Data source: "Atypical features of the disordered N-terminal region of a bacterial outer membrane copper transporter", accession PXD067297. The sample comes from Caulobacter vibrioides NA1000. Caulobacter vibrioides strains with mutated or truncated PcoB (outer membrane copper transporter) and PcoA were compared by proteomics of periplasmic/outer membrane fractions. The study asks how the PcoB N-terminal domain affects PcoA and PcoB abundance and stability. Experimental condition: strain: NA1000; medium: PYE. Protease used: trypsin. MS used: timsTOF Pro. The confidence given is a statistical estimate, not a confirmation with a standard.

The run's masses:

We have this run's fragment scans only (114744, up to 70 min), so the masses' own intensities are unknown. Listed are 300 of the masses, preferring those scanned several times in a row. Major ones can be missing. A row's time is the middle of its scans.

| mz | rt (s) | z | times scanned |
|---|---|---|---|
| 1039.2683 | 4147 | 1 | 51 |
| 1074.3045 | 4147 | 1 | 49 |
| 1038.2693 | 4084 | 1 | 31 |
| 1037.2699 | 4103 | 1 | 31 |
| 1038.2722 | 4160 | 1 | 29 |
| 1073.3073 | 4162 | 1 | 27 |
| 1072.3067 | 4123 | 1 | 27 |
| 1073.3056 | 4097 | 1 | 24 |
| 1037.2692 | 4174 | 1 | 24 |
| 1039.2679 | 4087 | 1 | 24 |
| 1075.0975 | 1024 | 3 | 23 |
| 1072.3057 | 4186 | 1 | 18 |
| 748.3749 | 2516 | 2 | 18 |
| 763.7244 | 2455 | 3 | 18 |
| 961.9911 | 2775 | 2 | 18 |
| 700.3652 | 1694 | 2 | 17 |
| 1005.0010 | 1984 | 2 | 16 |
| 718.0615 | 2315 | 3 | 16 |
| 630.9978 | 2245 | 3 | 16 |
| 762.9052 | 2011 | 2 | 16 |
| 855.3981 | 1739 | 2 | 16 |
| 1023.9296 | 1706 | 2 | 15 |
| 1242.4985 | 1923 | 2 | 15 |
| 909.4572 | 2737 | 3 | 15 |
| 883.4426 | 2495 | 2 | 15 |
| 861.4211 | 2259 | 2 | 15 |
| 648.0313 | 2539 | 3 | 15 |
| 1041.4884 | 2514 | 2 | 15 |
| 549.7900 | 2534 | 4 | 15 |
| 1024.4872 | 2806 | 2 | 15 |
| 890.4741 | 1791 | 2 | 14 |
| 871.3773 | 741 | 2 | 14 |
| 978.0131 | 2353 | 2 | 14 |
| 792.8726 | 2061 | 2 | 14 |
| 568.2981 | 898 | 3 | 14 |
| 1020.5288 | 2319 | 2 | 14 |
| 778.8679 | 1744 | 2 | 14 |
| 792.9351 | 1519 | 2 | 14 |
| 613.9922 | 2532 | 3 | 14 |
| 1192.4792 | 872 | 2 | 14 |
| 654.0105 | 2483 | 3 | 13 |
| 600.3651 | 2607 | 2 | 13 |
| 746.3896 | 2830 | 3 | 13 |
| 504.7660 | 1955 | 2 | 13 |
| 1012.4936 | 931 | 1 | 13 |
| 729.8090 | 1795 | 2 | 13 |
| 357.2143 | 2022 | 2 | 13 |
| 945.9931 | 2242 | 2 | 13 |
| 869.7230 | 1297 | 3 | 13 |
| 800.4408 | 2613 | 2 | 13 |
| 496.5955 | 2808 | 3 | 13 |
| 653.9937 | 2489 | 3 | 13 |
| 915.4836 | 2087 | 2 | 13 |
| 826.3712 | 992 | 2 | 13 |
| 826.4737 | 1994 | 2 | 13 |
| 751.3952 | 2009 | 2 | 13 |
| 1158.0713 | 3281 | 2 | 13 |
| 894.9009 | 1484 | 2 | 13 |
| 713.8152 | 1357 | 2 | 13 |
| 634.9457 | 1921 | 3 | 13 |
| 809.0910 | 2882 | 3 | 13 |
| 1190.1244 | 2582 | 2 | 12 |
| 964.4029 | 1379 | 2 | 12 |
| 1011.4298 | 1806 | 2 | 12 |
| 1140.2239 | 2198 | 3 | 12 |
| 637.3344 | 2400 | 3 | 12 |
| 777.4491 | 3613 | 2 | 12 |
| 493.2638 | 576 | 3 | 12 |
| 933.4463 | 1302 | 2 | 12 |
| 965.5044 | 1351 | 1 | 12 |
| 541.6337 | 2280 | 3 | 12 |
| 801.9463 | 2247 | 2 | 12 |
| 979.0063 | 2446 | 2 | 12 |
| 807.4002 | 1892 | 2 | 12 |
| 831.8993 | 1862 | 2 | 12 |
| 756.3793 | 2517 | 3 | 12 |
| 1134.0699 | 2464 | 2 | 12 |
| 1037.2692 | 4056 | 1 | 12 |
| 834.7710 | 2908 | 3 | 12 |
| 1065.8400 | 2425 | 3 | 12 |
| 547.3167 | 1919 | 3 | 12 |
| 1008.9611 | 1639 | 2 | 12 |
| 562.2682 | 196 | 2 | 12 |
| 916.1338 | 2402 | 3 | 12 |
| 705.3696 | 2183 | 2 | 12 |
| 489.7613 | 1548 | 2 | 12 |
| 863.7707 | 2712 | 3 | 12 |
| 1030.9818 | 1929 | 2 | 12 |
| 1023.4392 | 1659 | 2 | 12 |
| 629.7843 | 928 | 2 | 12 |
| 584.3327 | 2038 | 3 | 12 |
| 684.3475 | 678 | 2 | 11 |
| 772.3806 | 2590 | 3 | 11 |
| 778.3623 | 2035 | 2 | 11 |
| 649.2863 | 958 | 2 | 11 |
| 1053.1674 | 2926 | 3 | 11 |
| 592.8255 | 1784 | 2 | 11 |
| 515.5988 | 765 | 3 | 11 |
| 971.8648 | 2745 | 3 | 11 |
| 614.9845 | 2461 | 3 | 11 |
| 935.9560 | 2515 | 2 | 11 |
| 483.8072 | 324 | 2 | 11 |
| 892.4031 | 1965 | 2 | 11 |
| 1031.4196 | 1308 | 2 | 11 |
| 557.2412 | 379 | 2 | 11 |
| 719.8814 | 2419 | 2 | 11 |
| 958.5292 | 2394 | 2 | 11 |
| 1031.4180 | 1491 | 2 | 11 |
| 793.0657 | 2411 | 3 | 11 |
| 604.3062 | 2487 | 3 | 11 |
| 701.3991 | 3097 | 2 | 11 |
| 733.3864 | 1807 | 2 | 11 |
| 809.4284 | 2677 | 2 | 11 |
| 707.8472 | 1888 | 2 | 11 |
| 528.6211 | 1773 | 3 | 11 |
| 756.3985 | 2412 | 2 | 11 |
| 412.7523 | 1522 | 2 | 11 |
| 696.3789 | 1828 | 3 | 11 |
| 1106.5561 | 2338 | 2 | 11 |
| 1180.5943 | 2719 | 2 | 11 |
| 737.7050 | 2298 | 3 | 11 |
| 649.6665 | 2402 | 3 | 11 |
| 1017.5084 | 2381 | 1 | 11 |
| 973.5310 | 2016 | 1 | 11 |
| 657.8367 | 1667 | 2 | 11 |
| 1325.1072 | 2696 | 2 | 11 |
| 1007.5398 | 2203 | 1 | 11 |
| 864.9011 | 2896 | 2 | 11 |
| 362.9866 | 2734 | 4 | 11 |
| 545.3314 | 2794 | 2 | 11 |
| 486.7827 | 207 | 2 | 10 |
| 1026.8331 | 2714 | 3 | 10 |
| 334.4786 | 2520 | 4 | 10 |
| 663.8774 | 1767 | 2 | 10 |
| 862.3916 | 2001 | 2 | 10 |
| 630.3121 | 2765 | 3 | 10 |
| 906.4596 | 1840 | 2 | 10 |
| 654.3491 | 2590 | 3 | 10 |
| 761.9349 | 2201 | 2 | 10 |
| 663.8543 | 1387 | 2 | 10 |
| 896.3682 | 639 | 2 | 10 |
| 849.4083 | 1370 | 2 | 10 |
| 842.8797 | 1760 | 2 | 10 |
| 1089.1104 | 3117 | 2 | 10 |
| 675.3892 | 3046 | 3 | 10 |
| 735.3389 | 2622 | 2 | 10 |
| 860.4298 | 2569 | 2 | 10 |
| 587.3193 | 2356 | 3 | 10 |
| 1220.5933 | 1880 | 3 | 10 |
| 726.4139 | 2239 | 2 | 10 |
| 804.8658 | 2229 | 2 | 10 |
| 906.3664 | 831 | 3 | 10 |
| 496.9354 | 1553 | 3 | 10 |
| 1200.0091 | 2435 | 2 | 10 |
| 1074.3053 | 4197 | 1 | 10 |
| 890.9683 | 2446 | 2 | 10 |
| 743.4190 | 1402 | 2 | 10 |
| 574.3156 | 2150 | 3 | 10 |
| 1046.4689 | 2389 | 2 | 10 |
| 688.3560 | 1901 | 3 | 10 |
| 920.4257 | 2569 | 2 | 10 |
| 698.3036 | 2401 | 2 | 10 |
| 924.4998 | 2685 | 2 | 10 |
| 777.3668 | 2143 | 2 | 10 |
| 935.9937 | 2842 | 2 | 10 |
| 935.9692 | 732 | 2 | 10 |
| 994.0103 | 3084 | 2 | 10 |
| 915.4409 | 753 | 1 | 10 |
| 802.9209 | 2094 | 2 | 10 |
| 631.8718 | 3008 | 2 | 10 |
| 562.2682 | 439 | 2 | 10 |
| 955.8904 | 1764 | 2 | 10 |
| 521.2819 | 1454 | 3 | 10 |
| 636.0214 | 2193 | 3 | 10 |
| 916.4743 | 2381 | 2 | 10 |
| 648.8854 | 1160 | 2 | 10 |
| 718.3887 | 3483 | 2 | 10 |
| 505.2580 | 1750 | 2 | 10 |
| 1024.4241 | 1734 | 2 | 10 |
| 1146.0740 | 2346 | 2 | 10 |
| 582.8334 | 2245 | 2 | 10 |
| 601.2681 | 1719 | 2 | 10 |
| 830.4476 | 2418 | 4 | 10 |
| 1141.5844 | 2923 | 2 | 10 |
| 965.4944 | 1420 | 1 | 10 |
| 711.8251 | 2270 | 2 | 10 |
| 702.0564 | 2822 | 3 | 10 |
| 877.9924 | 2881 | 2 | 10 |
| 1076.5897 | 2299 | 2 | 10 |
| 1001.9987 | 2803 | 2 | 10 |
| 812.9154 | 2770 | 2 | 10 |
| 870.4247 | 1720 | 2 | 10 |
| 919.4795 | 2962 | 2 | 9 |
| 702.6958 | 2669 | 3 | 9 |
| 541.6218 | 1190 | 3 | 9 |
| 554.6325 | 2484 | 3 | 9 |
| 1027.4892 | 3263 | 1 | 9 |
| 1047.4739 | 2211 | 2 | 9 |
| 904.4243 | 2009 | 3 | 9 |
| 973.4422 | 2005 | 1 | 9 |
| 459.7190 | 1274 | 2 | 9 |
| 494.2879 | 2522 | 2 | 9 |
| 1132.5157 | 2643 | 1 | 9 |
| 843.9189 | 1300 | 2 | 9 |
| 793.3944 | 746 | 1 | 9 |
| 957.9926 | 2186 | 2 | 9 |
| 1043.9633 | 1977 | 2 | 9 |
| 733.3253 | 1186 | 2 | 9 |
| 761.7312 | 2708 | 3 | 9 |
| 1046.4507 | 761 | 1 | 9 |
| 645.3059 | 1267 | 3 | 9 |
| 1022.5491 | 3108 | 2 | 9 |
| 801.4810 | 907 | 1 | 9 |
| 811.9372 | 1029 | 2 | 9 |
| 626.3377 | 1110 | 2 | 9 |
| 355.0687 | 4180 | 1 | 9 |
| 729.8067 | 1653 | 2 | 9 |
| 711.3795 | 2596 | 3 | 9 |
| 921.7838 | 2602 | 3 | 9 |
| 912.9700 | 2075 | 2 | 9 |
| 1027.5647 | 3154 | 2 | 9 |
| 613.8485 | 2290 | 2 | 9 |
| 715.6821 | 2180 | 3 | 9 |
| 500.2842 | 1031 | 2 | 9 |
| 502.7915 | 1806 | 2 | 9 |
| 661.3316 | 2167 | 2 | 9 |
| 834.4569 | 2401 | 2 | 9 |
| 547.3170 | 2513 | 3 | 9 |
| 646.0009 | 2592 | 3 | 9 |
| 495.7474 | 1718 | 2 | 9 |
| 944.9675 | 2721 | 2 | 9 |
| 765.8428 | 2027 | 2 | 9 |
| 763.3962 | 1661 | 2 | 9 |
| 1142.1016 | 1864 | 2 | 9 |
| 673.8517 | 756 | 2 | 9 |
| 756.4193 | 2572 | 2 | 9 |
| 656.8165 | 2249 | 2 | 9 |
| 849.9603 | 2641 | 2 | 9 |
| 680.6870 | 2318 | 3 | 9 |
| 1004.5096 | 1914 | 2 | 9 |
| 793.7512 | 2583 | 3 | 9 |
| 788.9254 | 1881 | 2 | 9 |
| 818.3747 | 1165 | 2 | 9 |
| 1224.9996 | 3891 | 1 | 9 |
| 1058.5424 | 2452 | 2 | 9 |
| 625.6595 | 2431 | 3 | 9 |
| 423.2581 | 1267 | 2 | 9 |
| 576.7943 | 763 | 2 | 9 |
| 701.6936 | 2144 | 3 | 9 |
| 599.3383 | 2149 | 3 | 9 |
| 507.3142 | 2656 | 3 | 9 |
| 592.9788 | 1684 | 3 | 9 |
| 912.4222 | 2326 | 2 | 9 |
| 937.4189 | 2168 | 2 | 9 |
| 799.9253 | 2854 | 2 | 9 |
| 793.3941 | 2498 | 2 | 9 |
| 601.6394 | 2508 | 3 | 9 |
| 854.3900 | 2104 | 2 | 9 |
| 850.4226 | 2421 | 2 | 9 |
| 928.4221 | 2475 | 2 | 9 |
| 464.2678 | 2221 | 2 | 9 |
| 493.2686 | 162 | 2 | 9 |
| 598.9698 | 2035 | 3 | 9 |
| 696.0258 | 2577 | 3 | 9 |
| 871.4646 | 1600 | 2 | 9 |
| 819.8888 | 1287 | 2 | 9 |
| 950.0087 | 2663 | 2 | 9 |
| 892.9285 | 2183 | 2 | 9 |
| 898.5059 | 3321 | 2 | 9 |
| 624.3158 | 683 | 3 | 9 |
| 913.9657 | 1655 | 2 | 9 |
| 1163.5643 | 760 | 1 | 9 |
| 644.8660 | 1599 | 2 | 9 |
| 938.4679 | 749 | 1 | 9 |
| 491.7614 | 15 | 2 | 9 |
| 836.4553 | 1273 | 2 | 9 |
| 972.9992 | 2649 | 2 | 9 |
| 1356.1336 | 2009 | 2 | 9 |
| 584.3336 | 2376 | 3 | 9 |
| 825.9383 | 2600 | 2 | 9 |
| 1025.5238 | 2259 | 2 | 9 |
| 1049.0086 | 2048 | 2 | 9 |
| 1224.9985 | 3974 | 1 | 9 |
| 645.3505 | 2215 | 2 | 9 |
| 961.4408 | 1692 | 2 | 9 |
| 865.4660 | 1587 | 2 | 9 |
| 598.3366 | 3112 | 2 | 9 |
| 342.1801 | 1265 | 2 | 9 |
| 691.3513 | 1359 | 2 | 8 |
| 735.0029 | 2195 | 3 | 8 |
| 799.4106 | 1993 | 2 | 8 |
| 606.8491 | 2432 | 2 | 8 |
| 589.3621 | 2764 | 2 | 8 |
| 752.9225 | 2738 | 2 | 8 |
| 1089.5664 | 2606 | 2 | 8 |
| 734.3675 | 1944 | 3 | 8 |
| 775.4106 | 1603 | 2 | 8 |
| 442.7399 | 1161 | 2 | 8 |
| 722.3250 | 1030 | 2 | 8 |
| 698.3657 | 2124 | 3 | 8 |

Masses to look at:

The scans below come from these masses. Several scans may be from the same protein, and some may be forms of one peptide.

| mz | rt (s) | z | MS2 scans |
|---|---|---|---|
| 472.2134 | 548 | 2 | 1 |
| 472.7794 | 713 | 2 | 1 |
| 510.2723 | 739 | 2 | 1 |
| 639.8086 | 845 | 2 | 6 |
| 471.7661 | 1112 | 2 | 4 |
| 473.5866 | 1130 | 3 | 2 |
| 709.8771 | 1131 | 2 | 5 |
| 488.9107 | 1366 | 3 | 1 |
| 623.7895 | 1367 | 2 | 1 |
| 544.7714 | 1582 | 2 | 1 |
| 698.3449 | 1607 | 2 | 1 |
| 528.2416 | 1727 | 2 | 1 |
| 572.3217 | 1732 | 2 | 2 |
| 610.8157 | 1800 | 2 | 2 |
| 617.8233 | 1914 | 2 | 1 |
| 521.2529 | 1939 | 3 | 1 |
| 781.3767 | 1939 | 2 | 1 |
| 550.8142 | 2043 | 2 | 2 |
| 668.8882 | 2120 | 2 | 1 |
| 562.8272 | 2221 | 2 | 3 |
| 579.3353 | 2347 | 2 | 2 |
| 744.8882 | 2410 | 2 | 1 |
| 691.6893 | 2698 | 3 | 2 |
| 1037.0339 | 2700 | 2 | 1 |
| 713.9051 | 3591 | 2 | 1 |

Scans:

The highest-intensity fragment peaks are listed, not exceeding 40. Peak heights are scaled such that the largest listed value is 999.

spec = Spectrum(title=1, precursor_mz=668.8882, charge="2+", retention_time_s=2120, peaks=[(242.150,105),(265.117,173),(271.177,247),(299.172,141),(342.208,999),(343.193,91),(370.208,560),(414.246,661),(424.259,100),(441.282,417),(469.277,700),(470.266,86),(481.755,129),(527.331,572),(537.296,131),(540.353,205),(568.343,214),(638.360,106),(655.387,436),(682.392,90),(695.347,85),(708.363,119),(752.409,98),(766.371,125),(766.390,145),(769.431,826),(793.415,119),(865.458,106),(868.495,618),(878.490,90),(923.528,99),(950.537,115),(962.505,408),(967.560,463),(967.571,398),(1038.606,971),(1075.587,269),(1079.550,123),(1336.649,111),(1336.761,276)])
Fragment ions:
m/z 414.25: y4
m/z 527.33: y5 +I
m/z 655.39: y6 +Q
m/z 769.43: y7 +N
m/z 868.50: y8 +V
m/z 967.57: y9 +V
m/z 1038.61: y10 +A
m/z 299.17: b4
m/z 370.21: b5 +A
m/z 469.28: b6 +V
m/z 568.34: b7 +V
m/z 682.39: b8 +N
m/z 923.53: b10 +QI
m/z 638.36: y6-NH3
m/z 752.41: y7-NH3
m/z 950.54: y9-NH3
m/z 793.42: b9-NH3
m/z 271.18: a4
m/z 441.28: a6
m/z 540.35: a7
m/z 1336.76: precursor
m/z 242.15: internal QI
ID: GAGLAVVNQIAPAR
Confidence: 99%

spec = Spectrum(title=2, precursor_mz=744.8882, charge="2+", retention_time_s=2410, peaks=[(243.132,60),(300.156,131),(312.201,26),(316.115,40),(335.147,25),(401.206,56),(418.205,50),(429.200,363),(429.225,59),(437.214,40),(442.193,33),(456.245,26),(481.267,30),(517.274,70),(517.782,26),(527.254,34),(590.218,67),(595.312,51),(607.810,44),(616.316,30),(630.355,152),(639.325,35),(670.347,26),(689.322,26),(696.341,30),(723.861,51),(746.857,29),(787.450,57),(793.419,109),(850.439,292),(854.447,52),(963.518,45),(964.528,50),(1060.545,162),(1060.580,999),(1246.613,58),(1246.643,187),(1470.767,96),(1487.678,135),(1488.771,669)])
Fragment ions:
m/z 418.21: y3 +ENR
m/z 517.27: y4 +V
m/z 630.36: y5 +L
m/z 793.42: y6 +Y
m/z 850.44: y7 +G
m/z 963.52: y8 +L
m/z 1060.58: y9 +P
m/z 595.31: y10^2 +E
m/z 1246.64: y11 +G
m/z 243.13: b2 +IE
m/z 300.16: b3 +G
m/z 429.20: b4 +E
m/z 639.33: b6 +PL
m/z 1488.77: precursor
m/z 316.12: internal EGE
m/z 456.25: internal LVEN
m/z 964.53: y8+i
ID: IEGEPLGYLVENR
Confidence: 99%

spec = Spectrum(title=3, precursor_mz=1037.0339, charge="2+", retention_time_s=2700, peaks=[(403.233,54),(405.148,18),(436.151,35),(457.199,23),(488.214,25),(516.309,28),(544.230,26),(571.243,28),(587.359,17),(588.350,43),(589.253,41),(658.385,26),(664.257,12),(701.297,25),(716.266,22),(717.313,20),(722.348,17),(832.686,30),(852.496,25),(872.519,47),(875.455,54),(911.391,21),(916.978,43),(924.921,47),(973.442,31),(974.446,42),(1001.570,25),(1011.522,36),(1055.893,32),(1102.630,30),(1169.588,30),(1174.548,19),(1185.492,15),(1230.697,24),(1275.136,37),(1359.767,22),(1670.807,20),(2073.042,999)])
Fragment ions:
m/z 403.23: y3 +VER
m/z 516.31: y4 +I
m/z 587.36: y5 +A
m/z 658.39: y6 +A
m/z 872.52: y8 +TL
m/z 1001.57: y9 +E
m/z 488.21: b5
m/z 589.25: b6 +T
m/z 717.31: b7 +Q
m/z 973.44: b9 +QQ
m/z 1670.81: b16
m/z 571.24: b6-H2O
m/z 2073.04: precursor
ID: NQGSTTQQQVETLAAIVER
Confidence: 99%

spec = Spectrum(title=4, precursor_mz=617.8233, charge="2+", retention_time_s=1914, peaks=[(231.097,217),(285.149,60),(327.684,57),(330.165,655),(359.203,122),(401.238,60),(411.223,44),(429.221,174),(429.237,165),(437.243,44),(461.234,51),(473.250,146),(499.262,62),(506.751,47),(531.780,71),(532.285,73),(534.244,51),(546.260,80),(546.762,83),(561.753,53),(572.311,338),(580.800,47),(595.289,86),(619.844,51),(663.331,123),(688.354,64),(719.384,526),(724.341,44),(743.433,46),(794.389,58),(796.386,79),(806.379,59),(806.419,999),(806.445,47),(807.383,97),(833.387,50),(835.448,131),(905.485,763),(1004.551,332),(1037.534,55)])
Fragment ions:
m/z 359.20: y3 +PSR
m/z 473.25: y4 +N
m/z 572.31: y5 +V
m/z 719.38: y6 +F
m/z 806.42: y7 +S
m/z 905.49: y8 +V
m/z 1004.55: y9 +V
m/z 231.10: b2 +TE
m/z 330.17: b3 +V
m/z 429.24: b4 +V
m/z 663.33: b6 +SF
m/z 411.22: b4-H2O
m/z 401.24: a4
ID: TEVVSFVNPSR
Confidence: 99%

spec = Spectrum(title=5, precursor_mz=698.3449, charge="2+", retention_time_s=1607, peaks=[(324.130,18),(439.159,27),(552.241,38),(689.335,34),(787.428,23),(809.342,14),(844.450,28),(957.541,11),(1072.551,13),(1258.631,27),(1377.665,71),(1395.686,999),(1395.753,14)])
Fragment ions:
m/z 787.43: y7
m/z 844.45: y8 +G
m/z 957.54: y9 +I
m/z 1072.55: y10 +D
m/z 1258.63: y12 +GE
m/z 324.13: b3 +HGE
m/z 439.16: b4 +D
m/z 552.24: b5 +I
m/z 809.34: b8 +GAE
m/z 689.34: precursor-H2O^2
m/z 1395.69: precursor
ID: HGEDIGAEAVLER
Confidence: 99%

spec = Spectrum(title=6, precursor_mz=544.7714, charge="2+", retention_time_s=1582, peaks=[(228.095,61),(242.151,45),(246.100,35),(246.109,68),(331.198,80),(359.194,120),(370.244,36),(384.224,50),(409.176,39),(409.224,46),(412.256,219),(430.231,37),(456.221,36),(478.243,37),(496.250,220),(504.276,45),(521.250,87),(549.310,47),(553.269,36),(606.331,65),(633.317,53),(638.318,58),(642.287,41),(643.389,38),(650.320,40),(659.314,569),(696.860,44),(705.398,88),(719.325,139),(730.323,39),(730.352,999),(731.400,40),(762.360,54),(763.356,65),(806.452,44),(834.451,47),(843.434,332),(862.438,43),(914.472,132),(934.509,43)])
Fragment ions:
m/z 409.22: y3 +SFR
m/z 496.25: y4 +S
m/z 659.31: y5 +Y
m/z 730.35: y6 +A
m/z 843.43: y7 +I
m/z 914.47: y8 +A
m/z 246.11: b3 +SSA
m/z 359.19: b4 +I
m/z 430.23: b5 +A
m/z 478.24: y4-H2O
m/z 642.29: y5-NH3
m/z 228.10: b3-H2O
m/z 331.20: a4
ID: SSAIAYSSFR
Confidence: 99%

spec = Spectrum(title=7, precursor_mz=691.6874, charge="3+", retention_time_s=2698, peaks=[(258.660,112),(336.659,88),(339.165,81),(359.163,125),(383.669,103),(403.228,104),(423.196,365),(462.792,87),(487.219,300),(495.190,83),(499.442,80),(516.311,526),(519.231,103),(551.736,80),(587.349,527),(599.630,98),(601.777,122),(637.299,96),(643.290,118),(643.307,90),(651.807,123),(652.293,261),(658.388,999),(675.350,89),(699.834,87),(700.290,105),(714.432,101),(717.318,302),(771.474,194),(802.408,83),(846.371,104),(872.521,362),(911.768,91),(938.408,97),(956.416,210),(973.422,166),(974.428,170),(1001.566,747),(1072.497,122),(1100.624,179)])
Same neutral mass as scan 3, in a different charge state and at about the same time. Recurring here: that scan's b7, b9, y3, y4, y5, y6, y8 and y9.
Fragment ions:
m/z 403.23: y3 +VER
m/z 516.31: y4 +I
m/z 258.66: y4^2
m/z 587.35: y5 +A
m/z 658.39: y6 +A
m/z 771.47: y7 +L
m/z 872.52: y8 +T
m/z 1001.57: y9 +E
m/z 1100.62: y10 +V
m/z 717.32: b7
m/z 973.42: b9 +QQ
m/z 1072.50: b10 +V
m/z 700.29: b7-NH3
m/z 956.42: b9-NH3
m/z 974.43: b9+i
ID: NQGSTTQQQVETLAAIVER
Confidence: 99%

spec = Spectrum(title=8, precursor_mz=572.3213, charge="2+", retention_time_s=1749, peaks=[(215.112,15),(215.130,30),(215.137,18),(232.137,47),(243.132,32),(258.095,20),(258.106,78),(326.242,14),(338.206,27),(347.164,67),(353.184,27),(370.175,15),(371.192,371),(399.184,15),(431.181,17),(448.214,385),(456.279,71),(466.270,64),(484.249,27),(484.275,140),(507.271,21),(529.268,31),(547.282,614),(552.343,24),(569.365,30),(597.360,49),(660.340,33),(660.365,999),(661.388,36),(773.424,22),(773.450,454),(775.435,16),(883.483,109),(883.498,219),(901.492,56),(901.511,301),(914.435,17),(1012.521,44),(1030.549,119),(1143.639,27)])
Fragment ions:
m/z 232.14: y2 +GR
m/z 347.16: y3 +D
m/z 448.21: y4 +T
m/z 547.28: y5 +V
m/z 660.37: y6 +L
m/z 773.45: y7 +I
m/z 901.51: y8 +Q
m/z 1030.55: y9 +E
m/z 243.13: b2 +IE
m/z 371.19: b3 +Q
m/z 484.28: b4 +I
m/z 597.36: b5 +L
m/z 215.11: y2-NH3
m/z 529.27: y5-H2O
m/z 883.50: y8-H2O
m/z 353.18: b3-H2O
m/z 215.14: a2
m/z 456.28: a4
m/z 569.37: a5
m/z 1143.64: precursor
m/z 258.11: internal EQ
m/z 326.24: internal ILV
ID: IEQILVTDGR
Confidence: 99%

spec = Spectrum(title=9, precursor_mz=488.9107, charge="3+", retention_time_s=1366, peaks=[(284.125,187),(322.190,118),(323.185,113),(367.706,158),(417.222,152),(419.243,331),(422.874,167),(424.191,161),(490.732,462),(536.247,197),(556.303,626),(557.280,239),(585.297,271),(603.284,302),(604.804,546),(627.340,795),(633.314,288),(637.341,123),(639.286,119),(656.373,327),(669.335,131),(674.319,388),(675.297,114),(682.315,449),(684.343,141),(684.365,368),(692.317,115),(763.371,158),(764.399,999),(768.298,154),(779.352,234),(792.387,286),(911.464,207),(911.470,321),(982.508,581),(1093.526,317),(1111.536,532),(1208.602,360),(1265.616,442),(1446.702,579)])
Fragment ions:
m/z 419.24: y3 +LMR
m/z 556.30: y4 +H
m/z 627.34: y5 +A
m/z 764.40: y6 +H
m/z 911.46: y7 +F
m/z 982.51: y8 +A
m/z 1111.54: y9 +E
m/z 1208.60: y10 +P
m/z 604.80: y10^2
m/z 1265.62: y11 +G
m/z 633.31: y11^2
m/z 1093.53: y9-H2O
m/z 536.25: b6-H2O
m/z 284.13: internal GPE
m/z 322.19: internal AHL
ID: QAGPEAFHAHLMR
Confidence: 99%

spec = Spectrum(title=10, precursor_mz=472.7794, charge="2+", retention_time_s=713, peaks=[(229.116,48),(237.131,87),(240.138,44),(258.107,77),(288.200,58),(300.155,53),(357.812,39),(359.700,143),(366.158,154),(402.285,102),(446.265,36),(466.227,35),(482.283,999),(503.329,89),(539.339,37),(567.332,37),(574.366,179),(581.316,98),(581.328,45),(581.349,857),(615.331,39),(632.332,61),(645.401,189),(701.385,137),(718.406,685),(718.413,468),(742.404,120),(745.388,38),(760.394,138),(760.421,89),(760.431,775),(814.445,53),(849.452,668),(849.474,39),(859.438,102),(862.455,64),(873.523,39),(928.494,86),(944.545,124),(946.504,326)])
Fragment ions:
m/z 402.29: y3 +VRK
m/z 503.33: y4 +T
m/z 574.37: y5 +A
m/z 645.40: y6 +A
m/z 760.43: y7 +D
m/z 873.52: y8 +I
m/z 300.16: b3 +AID
ID: AIDAATVRK
Confidence: 99%

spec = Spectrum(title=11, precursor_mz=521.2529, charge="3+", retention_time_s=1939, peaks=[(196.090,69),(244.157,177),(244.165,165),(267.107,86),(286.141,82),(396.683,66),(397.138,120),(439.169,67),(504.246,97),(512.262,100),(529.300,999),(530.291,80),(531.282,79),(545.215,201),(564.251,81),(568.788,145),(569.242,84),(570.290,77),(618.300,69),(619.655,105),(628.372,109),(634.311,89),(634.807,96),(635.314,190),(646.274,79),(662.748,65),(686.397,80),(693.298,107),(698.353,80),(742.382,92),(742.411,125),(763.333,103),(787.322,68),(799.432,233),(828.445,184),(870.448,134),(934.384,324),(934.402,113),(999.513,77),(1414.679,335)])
Fragment ions:
m/z 244.17: y2 +PK
m/z 529.30: y5 +GDL
m/z 628.37: y6 +V
m/z 742.41: y8 +GG
m/z 799.43: y9 +G
m/z 999.51: y11 +EA
m/z 568.79: y12^2 +H
m/z 634.31: y13^2 +M
m/z 1414.68: y14 +F
m/z 763.33: b6
m/z 934.38: b9 +GGG
m/z 286.14: internal GDL
m/z 634.81: y13^2+i
ID: FFMHEAGGGVGDLPK
Confidence: 99%

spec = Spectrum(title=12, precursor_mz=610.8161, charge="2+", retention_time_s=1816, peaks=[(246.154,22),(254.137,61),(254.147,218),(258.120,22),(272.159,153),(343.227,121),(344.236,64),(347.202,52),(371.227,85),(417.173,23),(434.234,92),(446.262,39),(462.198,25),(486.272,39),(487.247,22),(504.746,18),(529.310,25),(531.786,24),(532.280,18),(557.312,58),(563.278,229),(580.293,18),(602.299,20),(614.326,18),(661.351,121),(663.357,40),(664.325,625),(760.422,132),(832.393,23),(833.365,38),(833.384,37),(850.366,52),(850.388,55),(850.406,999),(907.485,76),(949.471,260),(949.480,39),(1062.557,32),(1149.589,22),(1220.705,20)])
Fragment ions:
m/z 246.15: y2 +AR
m/z 347.20: y3 +T
m/z 434.23: y4 +S
m/z 563.28: y5 +E
m/z 664.33: y6 +T
m/z 850.41: y7 +W
m/z 949.47: y8 +V
m/z 1062.56: y9 +L
m/z 531.79: y9^2
m/z 1149.59: y10 +S
m/z 272.16: b3 +ASL
m/z 371.23: b4 +V
m/z 557.31: b5 +W
m/z 832.39: y7-H2O
m/z 833.38: y7-NH3
m/z 254.15: b3-H2O
m/z 529.31: a5
m/z 602.30: precursor-NH3^2
m/z 417.17: internal WTE
m/z 486.27: internal SLVW
ID: ASLVWTESTAR
Confidence: 99%
Likely also present: GAADFVTNADIK, charge 2, m/z 611.31; its peaks: y4 446.26, b5 462.20, y6 661.35, y7 760.42, y8 907.49

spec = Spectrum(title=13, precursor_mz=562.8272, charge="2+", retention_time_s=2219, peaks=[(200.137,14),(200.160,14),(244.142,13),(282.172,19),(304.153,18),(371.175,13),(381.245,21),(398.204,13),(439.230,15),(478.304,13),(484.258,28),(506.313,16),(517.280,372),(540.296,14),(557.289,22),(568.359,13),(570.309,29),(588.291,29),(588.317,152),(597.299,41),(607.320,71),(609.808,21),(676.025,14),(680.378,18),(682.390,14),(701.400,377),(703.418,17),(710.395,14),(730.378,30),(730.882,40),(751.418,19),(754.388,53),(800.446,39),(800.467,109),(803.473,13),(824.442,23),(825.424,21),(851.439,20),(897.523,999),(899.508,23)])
Fragment ions:
m/z 517.28: y5
m/z 588.32: y6 +A
m/z 701.40: y7 +I
m/z 800.47: y8 +V
m/z 897.52: y9 +P
m/z 200.14: a2
m/z 371.18: internal APMA
m/z 478.30: internal PVIAP
ID: NIPVIAPMAAK
Confidence: 99%

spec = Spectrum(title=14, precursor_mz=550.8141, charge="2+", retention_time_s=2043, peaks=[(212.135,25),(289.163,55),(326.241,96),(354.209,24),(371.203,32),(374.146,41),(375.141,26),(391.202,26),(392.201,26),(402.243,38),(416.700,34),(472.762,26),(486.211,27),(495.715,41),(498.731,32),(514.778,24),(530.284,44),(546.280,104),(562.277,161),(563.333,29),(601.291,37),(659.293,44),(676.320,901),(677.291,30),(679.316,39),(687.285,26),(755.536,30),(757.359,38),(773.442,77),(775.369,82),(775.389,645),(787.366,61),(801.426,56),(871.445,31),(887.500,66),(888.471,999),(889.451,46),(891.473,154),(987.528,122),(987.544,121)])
Fragment ions:
m/z 289.16: y3 +GGR
m/z 402.24: y4 +L
m/z 562.28: y5 +C[+57.0215]
m/z 676.32: y6 +N
m/z 775.39: y7 +V
m/z 888.47: y8 +L
m/z 987.54: y9 +V
m/z 326.24: b3 +IVL
m/z 659.29: y6-NH3
m/z 871.45: y8-NH3
m/z 374.15: internal VNC[+57.0215]
ID: IVLVNC[+57.0215]LGGR
Confidence: 99%

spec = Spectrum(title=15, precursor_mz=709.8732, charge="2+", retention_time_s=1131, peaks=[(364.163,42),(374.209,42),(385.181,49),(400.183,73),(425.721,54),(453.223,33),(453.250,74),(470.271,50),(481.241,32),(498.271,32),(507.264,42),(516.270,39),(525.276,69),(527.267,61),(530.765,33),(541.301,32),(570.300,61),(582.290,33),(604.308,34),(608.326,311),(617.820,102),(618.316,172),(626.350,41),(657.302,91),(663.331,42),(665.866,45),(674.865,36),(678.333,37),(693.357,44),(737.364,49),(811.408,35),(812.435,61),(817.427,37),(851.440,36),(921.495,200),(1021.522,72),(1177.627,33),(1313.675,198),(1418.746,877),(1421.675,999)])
Fragment ions:
m/z 374.21: y3 +AQR
m/z 608.33: y5 +PH
m/z 737.36: y6 +E
m/z 921.50: y8 +AL
m/z 525.28: y9^2 +Q
m/z 1177.63: y11 +AG
m/z 617.82: y12^2 +G
m/z 498.27: b6
m/z 516.27: y9-H2O^2
m/z 481.24: b6-NH3
m/z 470.27: a6
m/z 1418.75: precursor
m/z 364.16: internal EPH
ID: AIGAGQALEPHAQR
Confidence: 90%

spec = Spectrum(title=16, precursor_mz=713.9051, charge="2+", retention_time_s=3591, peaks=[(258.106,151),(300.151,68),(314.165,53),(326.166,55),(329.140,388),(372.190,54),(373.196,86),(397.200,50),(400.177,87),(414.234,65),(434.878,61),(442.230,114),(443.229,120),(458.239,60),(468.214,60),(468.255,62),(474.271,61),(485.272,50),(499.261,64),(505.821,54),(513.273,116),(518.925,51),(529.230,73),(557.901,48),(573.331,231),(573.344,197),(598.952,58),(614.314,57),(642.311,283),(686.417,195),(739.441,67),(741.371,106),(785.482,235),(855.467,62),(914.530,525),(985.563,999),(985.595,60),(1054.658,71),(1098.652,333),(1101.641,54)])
Fragment ions:
m/z 474.27: y4
m/z 573.33: y5 +V
m/z 686.42: y6 +L
m/z 785.48: y7 +V
m/z 914.53: y8 +E
m/z 985.56: y9 +A
m/z 1098.65: y10 +L
m/z 258.11: b3 +DAA
m/z 329.14: b4 +A
m/z 442.23: b5 +L
m/z 513.27: b6 +A
m/z 642.31: b7 +E
m/z 741.37: b8 +V
m/z 414.23: a5
m/z 485.27: a6
m/z 614.31: a7
ID: DAAALAEVLVEAVR
Confidence: 90%

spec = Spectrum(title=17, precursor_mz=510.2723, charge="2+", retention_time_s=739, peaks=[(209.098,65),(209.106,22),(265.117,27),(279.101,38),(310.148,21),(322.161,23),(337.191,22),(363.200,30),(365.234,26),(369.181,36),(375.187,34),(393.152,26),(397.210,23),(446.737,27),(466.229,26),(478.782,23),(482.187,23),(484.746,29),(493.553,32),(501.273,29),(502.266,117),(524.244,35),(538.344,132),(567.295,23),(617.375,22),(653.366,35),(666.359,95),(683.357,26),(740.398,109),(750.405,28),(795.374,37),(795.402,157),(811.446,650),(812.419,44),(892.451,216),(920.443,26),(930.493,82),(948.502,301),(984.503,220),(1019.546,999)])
Fragment ions:
m/z 538.34: y4
m/z 653.37: y5 +D
m/z 740.40: y6 +S
m/z 811.45: y7 +A
m/z 948.50: y8 +H
m/z 209.11: b2 +AH
m/z 930.49: y8-H2O
m/z 501.27: precursor-H2O^2
ID: AHASDLHLR
Confidence: 99%

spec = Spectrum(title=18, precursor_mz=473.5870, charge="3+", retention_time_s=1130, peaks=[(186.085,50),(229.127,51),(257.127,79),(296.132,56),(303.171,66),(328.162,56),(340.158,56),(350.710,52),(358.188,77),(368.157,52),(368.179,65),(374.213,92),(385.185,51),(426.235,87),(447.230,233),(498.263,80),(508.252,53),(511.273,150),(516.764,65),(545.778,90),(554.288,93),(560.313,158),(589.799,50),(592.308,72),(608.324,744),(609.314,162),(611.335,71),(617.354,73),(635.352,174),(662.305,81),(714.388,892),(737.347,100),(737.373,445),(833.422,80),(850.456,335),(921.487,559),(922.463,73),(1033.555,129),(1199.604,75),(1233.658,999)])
Same neutral mass as scan 15, in a different charge state and at about the same time. Recurring here: that scan's b6, y3, y5, y6 and y8.
Fragment ions:
m/z 374.21: y3 +AQR
m/z 511.27: y4 +H
m/z 608.32: y5 +P
m/z 737.37: y6 +E
m/z 850.46: y7 +L
m/z 921.49: y8 +A
m/z 498.26: b6
m/z 833.42: y7-NH3
m/z 516.76: y9-NH3^2
m/z 186.09: internal GAG
m/z 328.16: internal AGQA
ID: AIGAGQALEPHAQR
Confidence: 90%

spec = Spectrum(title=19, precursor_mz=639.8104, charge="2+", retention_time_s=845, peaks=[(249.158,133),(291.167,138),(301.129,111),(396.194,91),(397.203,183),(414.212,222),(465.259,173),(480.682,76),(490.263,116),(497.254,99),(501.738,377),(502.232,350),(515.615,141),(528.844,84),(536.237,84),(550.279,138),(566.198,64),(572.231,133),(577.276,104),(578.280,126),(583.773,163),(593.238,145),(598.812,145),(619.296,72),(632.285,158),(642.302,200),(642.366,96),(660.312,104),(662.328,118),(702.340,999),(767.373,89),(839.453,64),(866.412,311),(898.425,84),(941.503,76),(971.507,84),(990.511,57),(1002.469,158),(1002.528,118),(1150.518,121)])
Fragment ions:
m/z 490.26: y5
m/z 702.34: y7 +PD
m/z 1002.47: y9 +HY
m/z 501.74: y9^2
m/z 414.21: b3 +IYH
m/z 577.28: b4 +Y
m/z 249.16: a2
ID: IYHYPDQTGGK
Confidence: 90%

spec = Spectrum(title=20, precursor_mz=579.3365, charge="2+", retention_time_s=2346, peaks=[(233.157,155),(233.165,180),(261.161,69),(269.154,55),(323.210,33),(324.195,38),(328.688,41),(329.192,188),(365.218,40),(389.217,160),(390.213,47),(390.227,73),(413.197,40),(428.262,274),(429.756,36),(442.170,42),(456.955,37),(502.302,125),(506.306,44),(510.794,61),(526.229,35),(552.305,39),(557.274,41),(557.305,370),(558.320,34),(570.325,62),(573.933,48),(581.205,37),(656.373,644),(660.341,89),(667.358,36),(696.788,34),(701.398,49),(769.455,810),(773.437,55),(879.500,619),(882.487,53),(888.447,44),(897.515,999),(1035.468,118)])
Fragment ions:
m/z 329.19: y3 +GPR
m/z 428.26: y4 +V
m/z 557.31: y5 +E
m/z 656.37: y6 +V
m/z 328.69: y6^2
m/z 769.46: y7 +I
m/z 897.52: y8 +Q
m/z 261.16: b2 +FI
m/z 389.22: b3 +Q
m/z 502.30: b4 +I
m/z 879.50: y8-H2O
m/z 233.17: a2
m/z 570.33: precursor-H2O^2
ID: FIQIVEVGPR
Confidence: 99%

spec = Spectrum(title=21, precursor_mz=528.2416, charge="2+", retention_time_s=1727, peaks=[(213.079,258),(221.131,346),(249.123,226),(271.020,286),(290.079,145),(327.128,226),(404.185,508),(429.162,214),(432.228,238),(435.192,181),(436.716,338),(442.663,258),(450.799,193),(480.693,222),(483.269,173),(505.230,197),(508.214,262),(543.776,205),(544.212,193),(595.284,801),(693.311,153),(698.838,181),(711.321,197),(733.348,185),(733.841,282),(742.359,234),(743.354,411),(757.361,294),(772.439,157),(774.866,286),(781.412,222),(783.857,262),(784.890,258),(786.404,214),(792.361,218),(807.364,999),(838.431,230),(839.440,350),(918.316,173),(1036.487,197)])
Fragment ions:
m/z 595.28: y5
m/z 807.36: y7 +PD
m/z 404.19: y7^2
m/z 249.12: b2 +TF
m/z 221.13: a2
ID: TFPDDSFAR
Confidence: 90%

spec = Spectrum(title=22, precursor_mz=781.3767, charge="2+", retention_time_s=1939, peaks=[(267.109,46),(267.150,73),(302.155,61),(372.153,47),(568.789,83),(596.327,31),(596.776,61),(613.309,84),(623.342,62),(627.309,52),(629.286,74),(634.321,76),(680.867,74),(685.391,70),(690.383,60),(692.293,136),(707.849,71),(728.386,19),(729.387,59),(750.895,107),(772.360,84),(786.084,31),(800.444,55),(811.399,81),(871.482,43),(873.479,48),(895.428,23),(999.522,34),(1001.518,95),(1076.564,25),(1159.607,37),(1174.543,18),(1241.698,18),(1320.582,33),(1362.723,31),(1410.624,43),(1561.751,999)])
Same neutral mass as scan 11, in a different charge state and at about the same time. The peaks in common include scan 11's y11, y12^2 and y13^2.
Fragment ions:
m/z 685.39: y7
m/z 999.52: y11
m/z 568.79: y12^2 +H
m/z 634.32: y13^2 +M
m/z 707.85: y14^2 +F
m/z 692.29: b5
m/z 267.15: a2
ID: FFMHEAGGGVGDLPK
Confidence: 90%

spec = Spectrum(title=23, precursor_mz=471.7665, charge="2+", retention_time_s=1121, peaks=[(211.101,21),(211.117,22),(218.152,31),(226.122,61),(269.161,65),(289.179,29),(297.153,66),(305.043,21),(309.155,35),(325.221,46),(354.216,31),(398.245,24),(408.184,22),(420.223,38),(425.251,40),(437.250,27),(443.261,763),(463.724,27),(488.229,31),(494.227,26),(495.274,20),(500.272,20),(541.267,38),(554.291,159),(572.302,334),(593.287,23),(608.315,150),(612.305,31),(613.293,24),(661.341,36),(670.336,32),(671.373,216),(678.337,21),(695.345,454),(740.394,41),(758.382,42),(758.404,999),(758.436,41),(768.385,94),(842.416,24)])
Fragment ions:
m/z 218.15: y2 +AK
m/z 443.26: y5 +PGA
m/z 572.30: y6 +E
m/z 671.37: y7 +V
m/z 758.40: y8 +S
m/z 500.27: b5
m/z 554.29: y6-H2O
m/z 740.39: y8-H2O
m/z 297.15: internal PGAA
ID: ALSVEPGAAK
Confidence: 99%
Likely also present: TFSNGYVR, charge 2, m/z 472.24; its peaks: y3 437.25, y5 608.32, y6 695.35, y7 842.42

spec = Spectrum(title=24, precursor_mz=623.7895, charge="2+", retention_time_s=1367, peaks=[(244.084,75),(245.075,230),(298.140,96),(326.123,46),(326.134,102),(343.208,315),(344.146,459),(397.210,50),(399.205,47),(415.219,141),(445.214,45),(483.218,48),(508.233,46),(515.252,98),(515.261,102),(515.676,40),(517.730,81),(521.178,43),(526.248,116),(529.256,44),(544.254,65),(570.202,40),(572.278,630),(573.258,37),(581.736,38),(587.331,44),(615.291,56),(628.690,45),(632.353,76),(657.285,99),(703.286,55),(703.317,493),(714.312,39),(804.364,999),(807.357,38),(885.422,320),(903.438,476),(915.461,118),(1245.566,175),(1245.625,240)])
Fragment ions:
m/z 343.21: y3 +PAR
m/z 515.26: y5 +GD
m/z 572.28: y6 +G
m/z 703.32: y7 +M
m/z 804.36: y8 +T
m/z 903.44: y9 +V
m/z 245.08: b2 +ED
m/z 344.15: b3 +V
m/z 544.25: b5 +VT
m/z 885.42: y9-H2O
m/z 326.13: b3-H2O
m/z 526.25: b5-H2O
m/z 657.29: b6-H2O
m/z 714.31: b7-H2O
m/z 415.22: internal DVVT
ID: EDVVTMGGDPAR
Confidence: 99%

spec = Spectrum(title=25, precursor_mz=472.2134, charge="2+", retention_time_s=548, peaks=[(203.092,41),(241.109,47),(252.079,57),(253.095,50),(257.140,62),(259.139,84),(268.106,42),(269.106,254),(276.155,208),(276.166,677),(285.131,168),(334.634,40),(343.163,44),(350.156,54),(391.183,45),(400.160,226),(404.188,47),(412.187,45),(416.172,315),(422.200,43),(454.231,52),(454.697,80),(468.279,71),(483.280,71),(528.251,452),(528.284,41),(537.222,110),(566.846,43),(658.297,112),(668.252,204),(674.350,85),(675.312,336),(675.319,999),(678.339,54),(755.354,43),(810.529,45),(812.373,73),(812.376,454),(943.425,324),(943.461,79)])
Fragment ions:
m/z 276.17: y2 +TR
m/z 528.25: y4 +HD
m/z 675.32: y5 +F
m/z 812.38: y6 +H
m/z 269.11: b2 +MH
m/z 416.17: b3 +F
m/z 668.25: b5 +HD
m/z 334.63: b5^2
m/z 259.14: y2-NH3
m/z 658.30: y5-NH3
m/z 241.11: a2
m/z 253.10: internal HD
m/z 257.14: internal HF-CO
m/z 285.13: internal HF
m/z 400.16: internal FHD
m/z 537.22: internal HFHD
ID: MHFHDTR
Confidence: 98%

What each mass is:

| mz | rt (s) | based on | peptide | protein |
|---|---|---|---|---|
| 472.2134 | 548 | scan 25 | MHFHDTR | Hydroxymethylglutaryl-CoA lyase (A0A0H3C5J6) |
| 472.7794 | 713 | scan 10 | AIDAATVRK | gatC |
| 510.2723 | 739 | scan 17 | AHASDLHLR | L-lysine 6-oxidase (A0A0H3C436) |
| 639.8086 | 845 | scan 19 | IYHYPDQTGGK | L-lysine 6-oxidase (A0A0H3C436) |
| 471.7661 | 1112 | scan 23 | ALSVEPGAAK | 2-polyprenyl-6-methoxyphenol hydroxylase (A0A0H3C4H9) |
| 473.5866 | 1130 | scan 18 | AIGAGQALEPHAQR | 2-polyprenyl-6-methoxyphenol hydroxylase (A0A0H3C4H9) |
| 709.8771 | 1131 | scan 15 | AIGAGQALEPHAQR | 2-polyprenyl-6-methoxyphenol hydroxylase (A0A0H3C4H9) |
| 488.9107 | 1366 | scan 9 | QAGPEAFHAHLMR | 2-polyprenyl-6-methoxyphenol hydroxylase (A0A0H3C4H9) |
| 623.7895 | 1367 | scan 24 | EDVVTMGGDPAR | gatC |
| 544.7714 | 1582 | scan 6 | SSAIAYSSFR | 2-polyprenyl-6-methoxyphenol hydroxylase (A0A0H3C4H9) |
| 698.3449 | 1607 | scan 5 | HGEDIGAEAVLER | 2-polyprenyl-6-methoxyphenol hydroxylase (A0A0H3C4H9) |
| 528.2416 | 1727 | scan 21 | TFPDDSFAR | L-lysine 6-oxidase (A0A0H3C436) |
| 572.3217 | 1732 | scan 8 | IEQILVTDGR | 2-polyprenyl-6-methoxyphenol hydroxylase (A0A0H3C4H9) |
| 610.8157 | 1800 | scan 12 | ASLVWTESTAR | 2-polyprenyl-6-methoxyphenol hydroxylase (A0A0H3C4H9) |
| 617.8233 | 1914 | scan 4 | TEVVSFVNPSR | Hydroxymethylglutaryl-CoA lyase (A0A0H3C5J6) |
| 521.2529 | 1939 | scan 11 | FFMHEAGGGVGDLPK | 2-polyprenyl-6-methoxyphenol hydroxylase (A0A0H3C4H9) |
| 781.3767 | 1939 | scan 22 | FFMHEAGGGVGDLPK | 2-polyprenyl-6-methoxyphenol hydroxylase (A0A0H3C4H9) |
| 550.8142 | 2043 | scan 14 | IVLVNC[+57.0215]LGGR | L-lysine 6-oxidase (A0A0H3C436) |
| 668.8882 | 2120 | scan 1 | GAGLAVVNQIAPAR | 2-polyprenyl-6-methoxyphenol hydroxylase (A0A0H3C4H9) |
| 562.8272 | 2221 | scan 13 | NIPVIAPMAAK | 2-polyprenyl-6-methoxyphenol hydroxylase (A0A0H3C4H9) |
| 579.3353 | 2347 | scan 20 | FIQIVEVGPR | Hydroxymethylglutaryl-CoA lyase (A0A0H3C5J6) |
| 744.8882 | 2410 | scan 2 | IEGEPLGYLVENR | 2-polyprenyl-6-methoxyphenol hydroxylase (A0A0H3C4H9) |
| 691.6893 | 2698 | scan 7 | NQGSTTQQQVETLAAIVER | Hydroxymethylglutaryl-CoA lyase (A0A0H3C5J6) |
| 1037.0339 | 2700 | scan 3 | NQGSTTQQQVETLAAIVER | Hydroxymethylglutaryl-CoA lyase (A0A0H3C5J6) |
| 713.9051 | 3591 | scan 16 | DAAALAEVLVEAVR | 2-polyprenyl-6-methoxyphenol hydroxylase (A0A0H3C4H9) |

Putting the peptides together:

- Scans 1, 2, 5, 6, 8, 9, 11, 12, 13, 15, 16, 18, 22 and 23: 12 peptides of 2-polyprenyl-6-methoxyphenol hydroxylase (CCNA_00106, A0A0H3C4H9). These scans cover residues 56-65, 69-92, 117-129, 143-163, 239-249, 255-267, 324-350, 385-398 and 400-414 of its 421 residues.
- Scans 3, 4, 7, 20 and 25: 4 peptides of Hydroxymethylglutaryl-CoA lyase (CCNA_00500, A0A0H3C5J6). These scans cover residues 4-13, 43-53, 110-128 and 205-211 of its 299 residues.
- Scans 10 and 24: 2 peptides of Aspartyl/glutamyl-tRNA(Asn/Gln) amidotransferase subunit C (gatC, B8GZJ6). These scans cover residues 2-10 and 64-75 of its 95 residues.
- Scans 14, 17, 19 and 21: 4 peptides of L-lysine 6-oxidase (CCNA_00591, A0A0H3C436). These scans cover residues 82-92, 145-153, 213-221 and 473-482 of its 687 residues.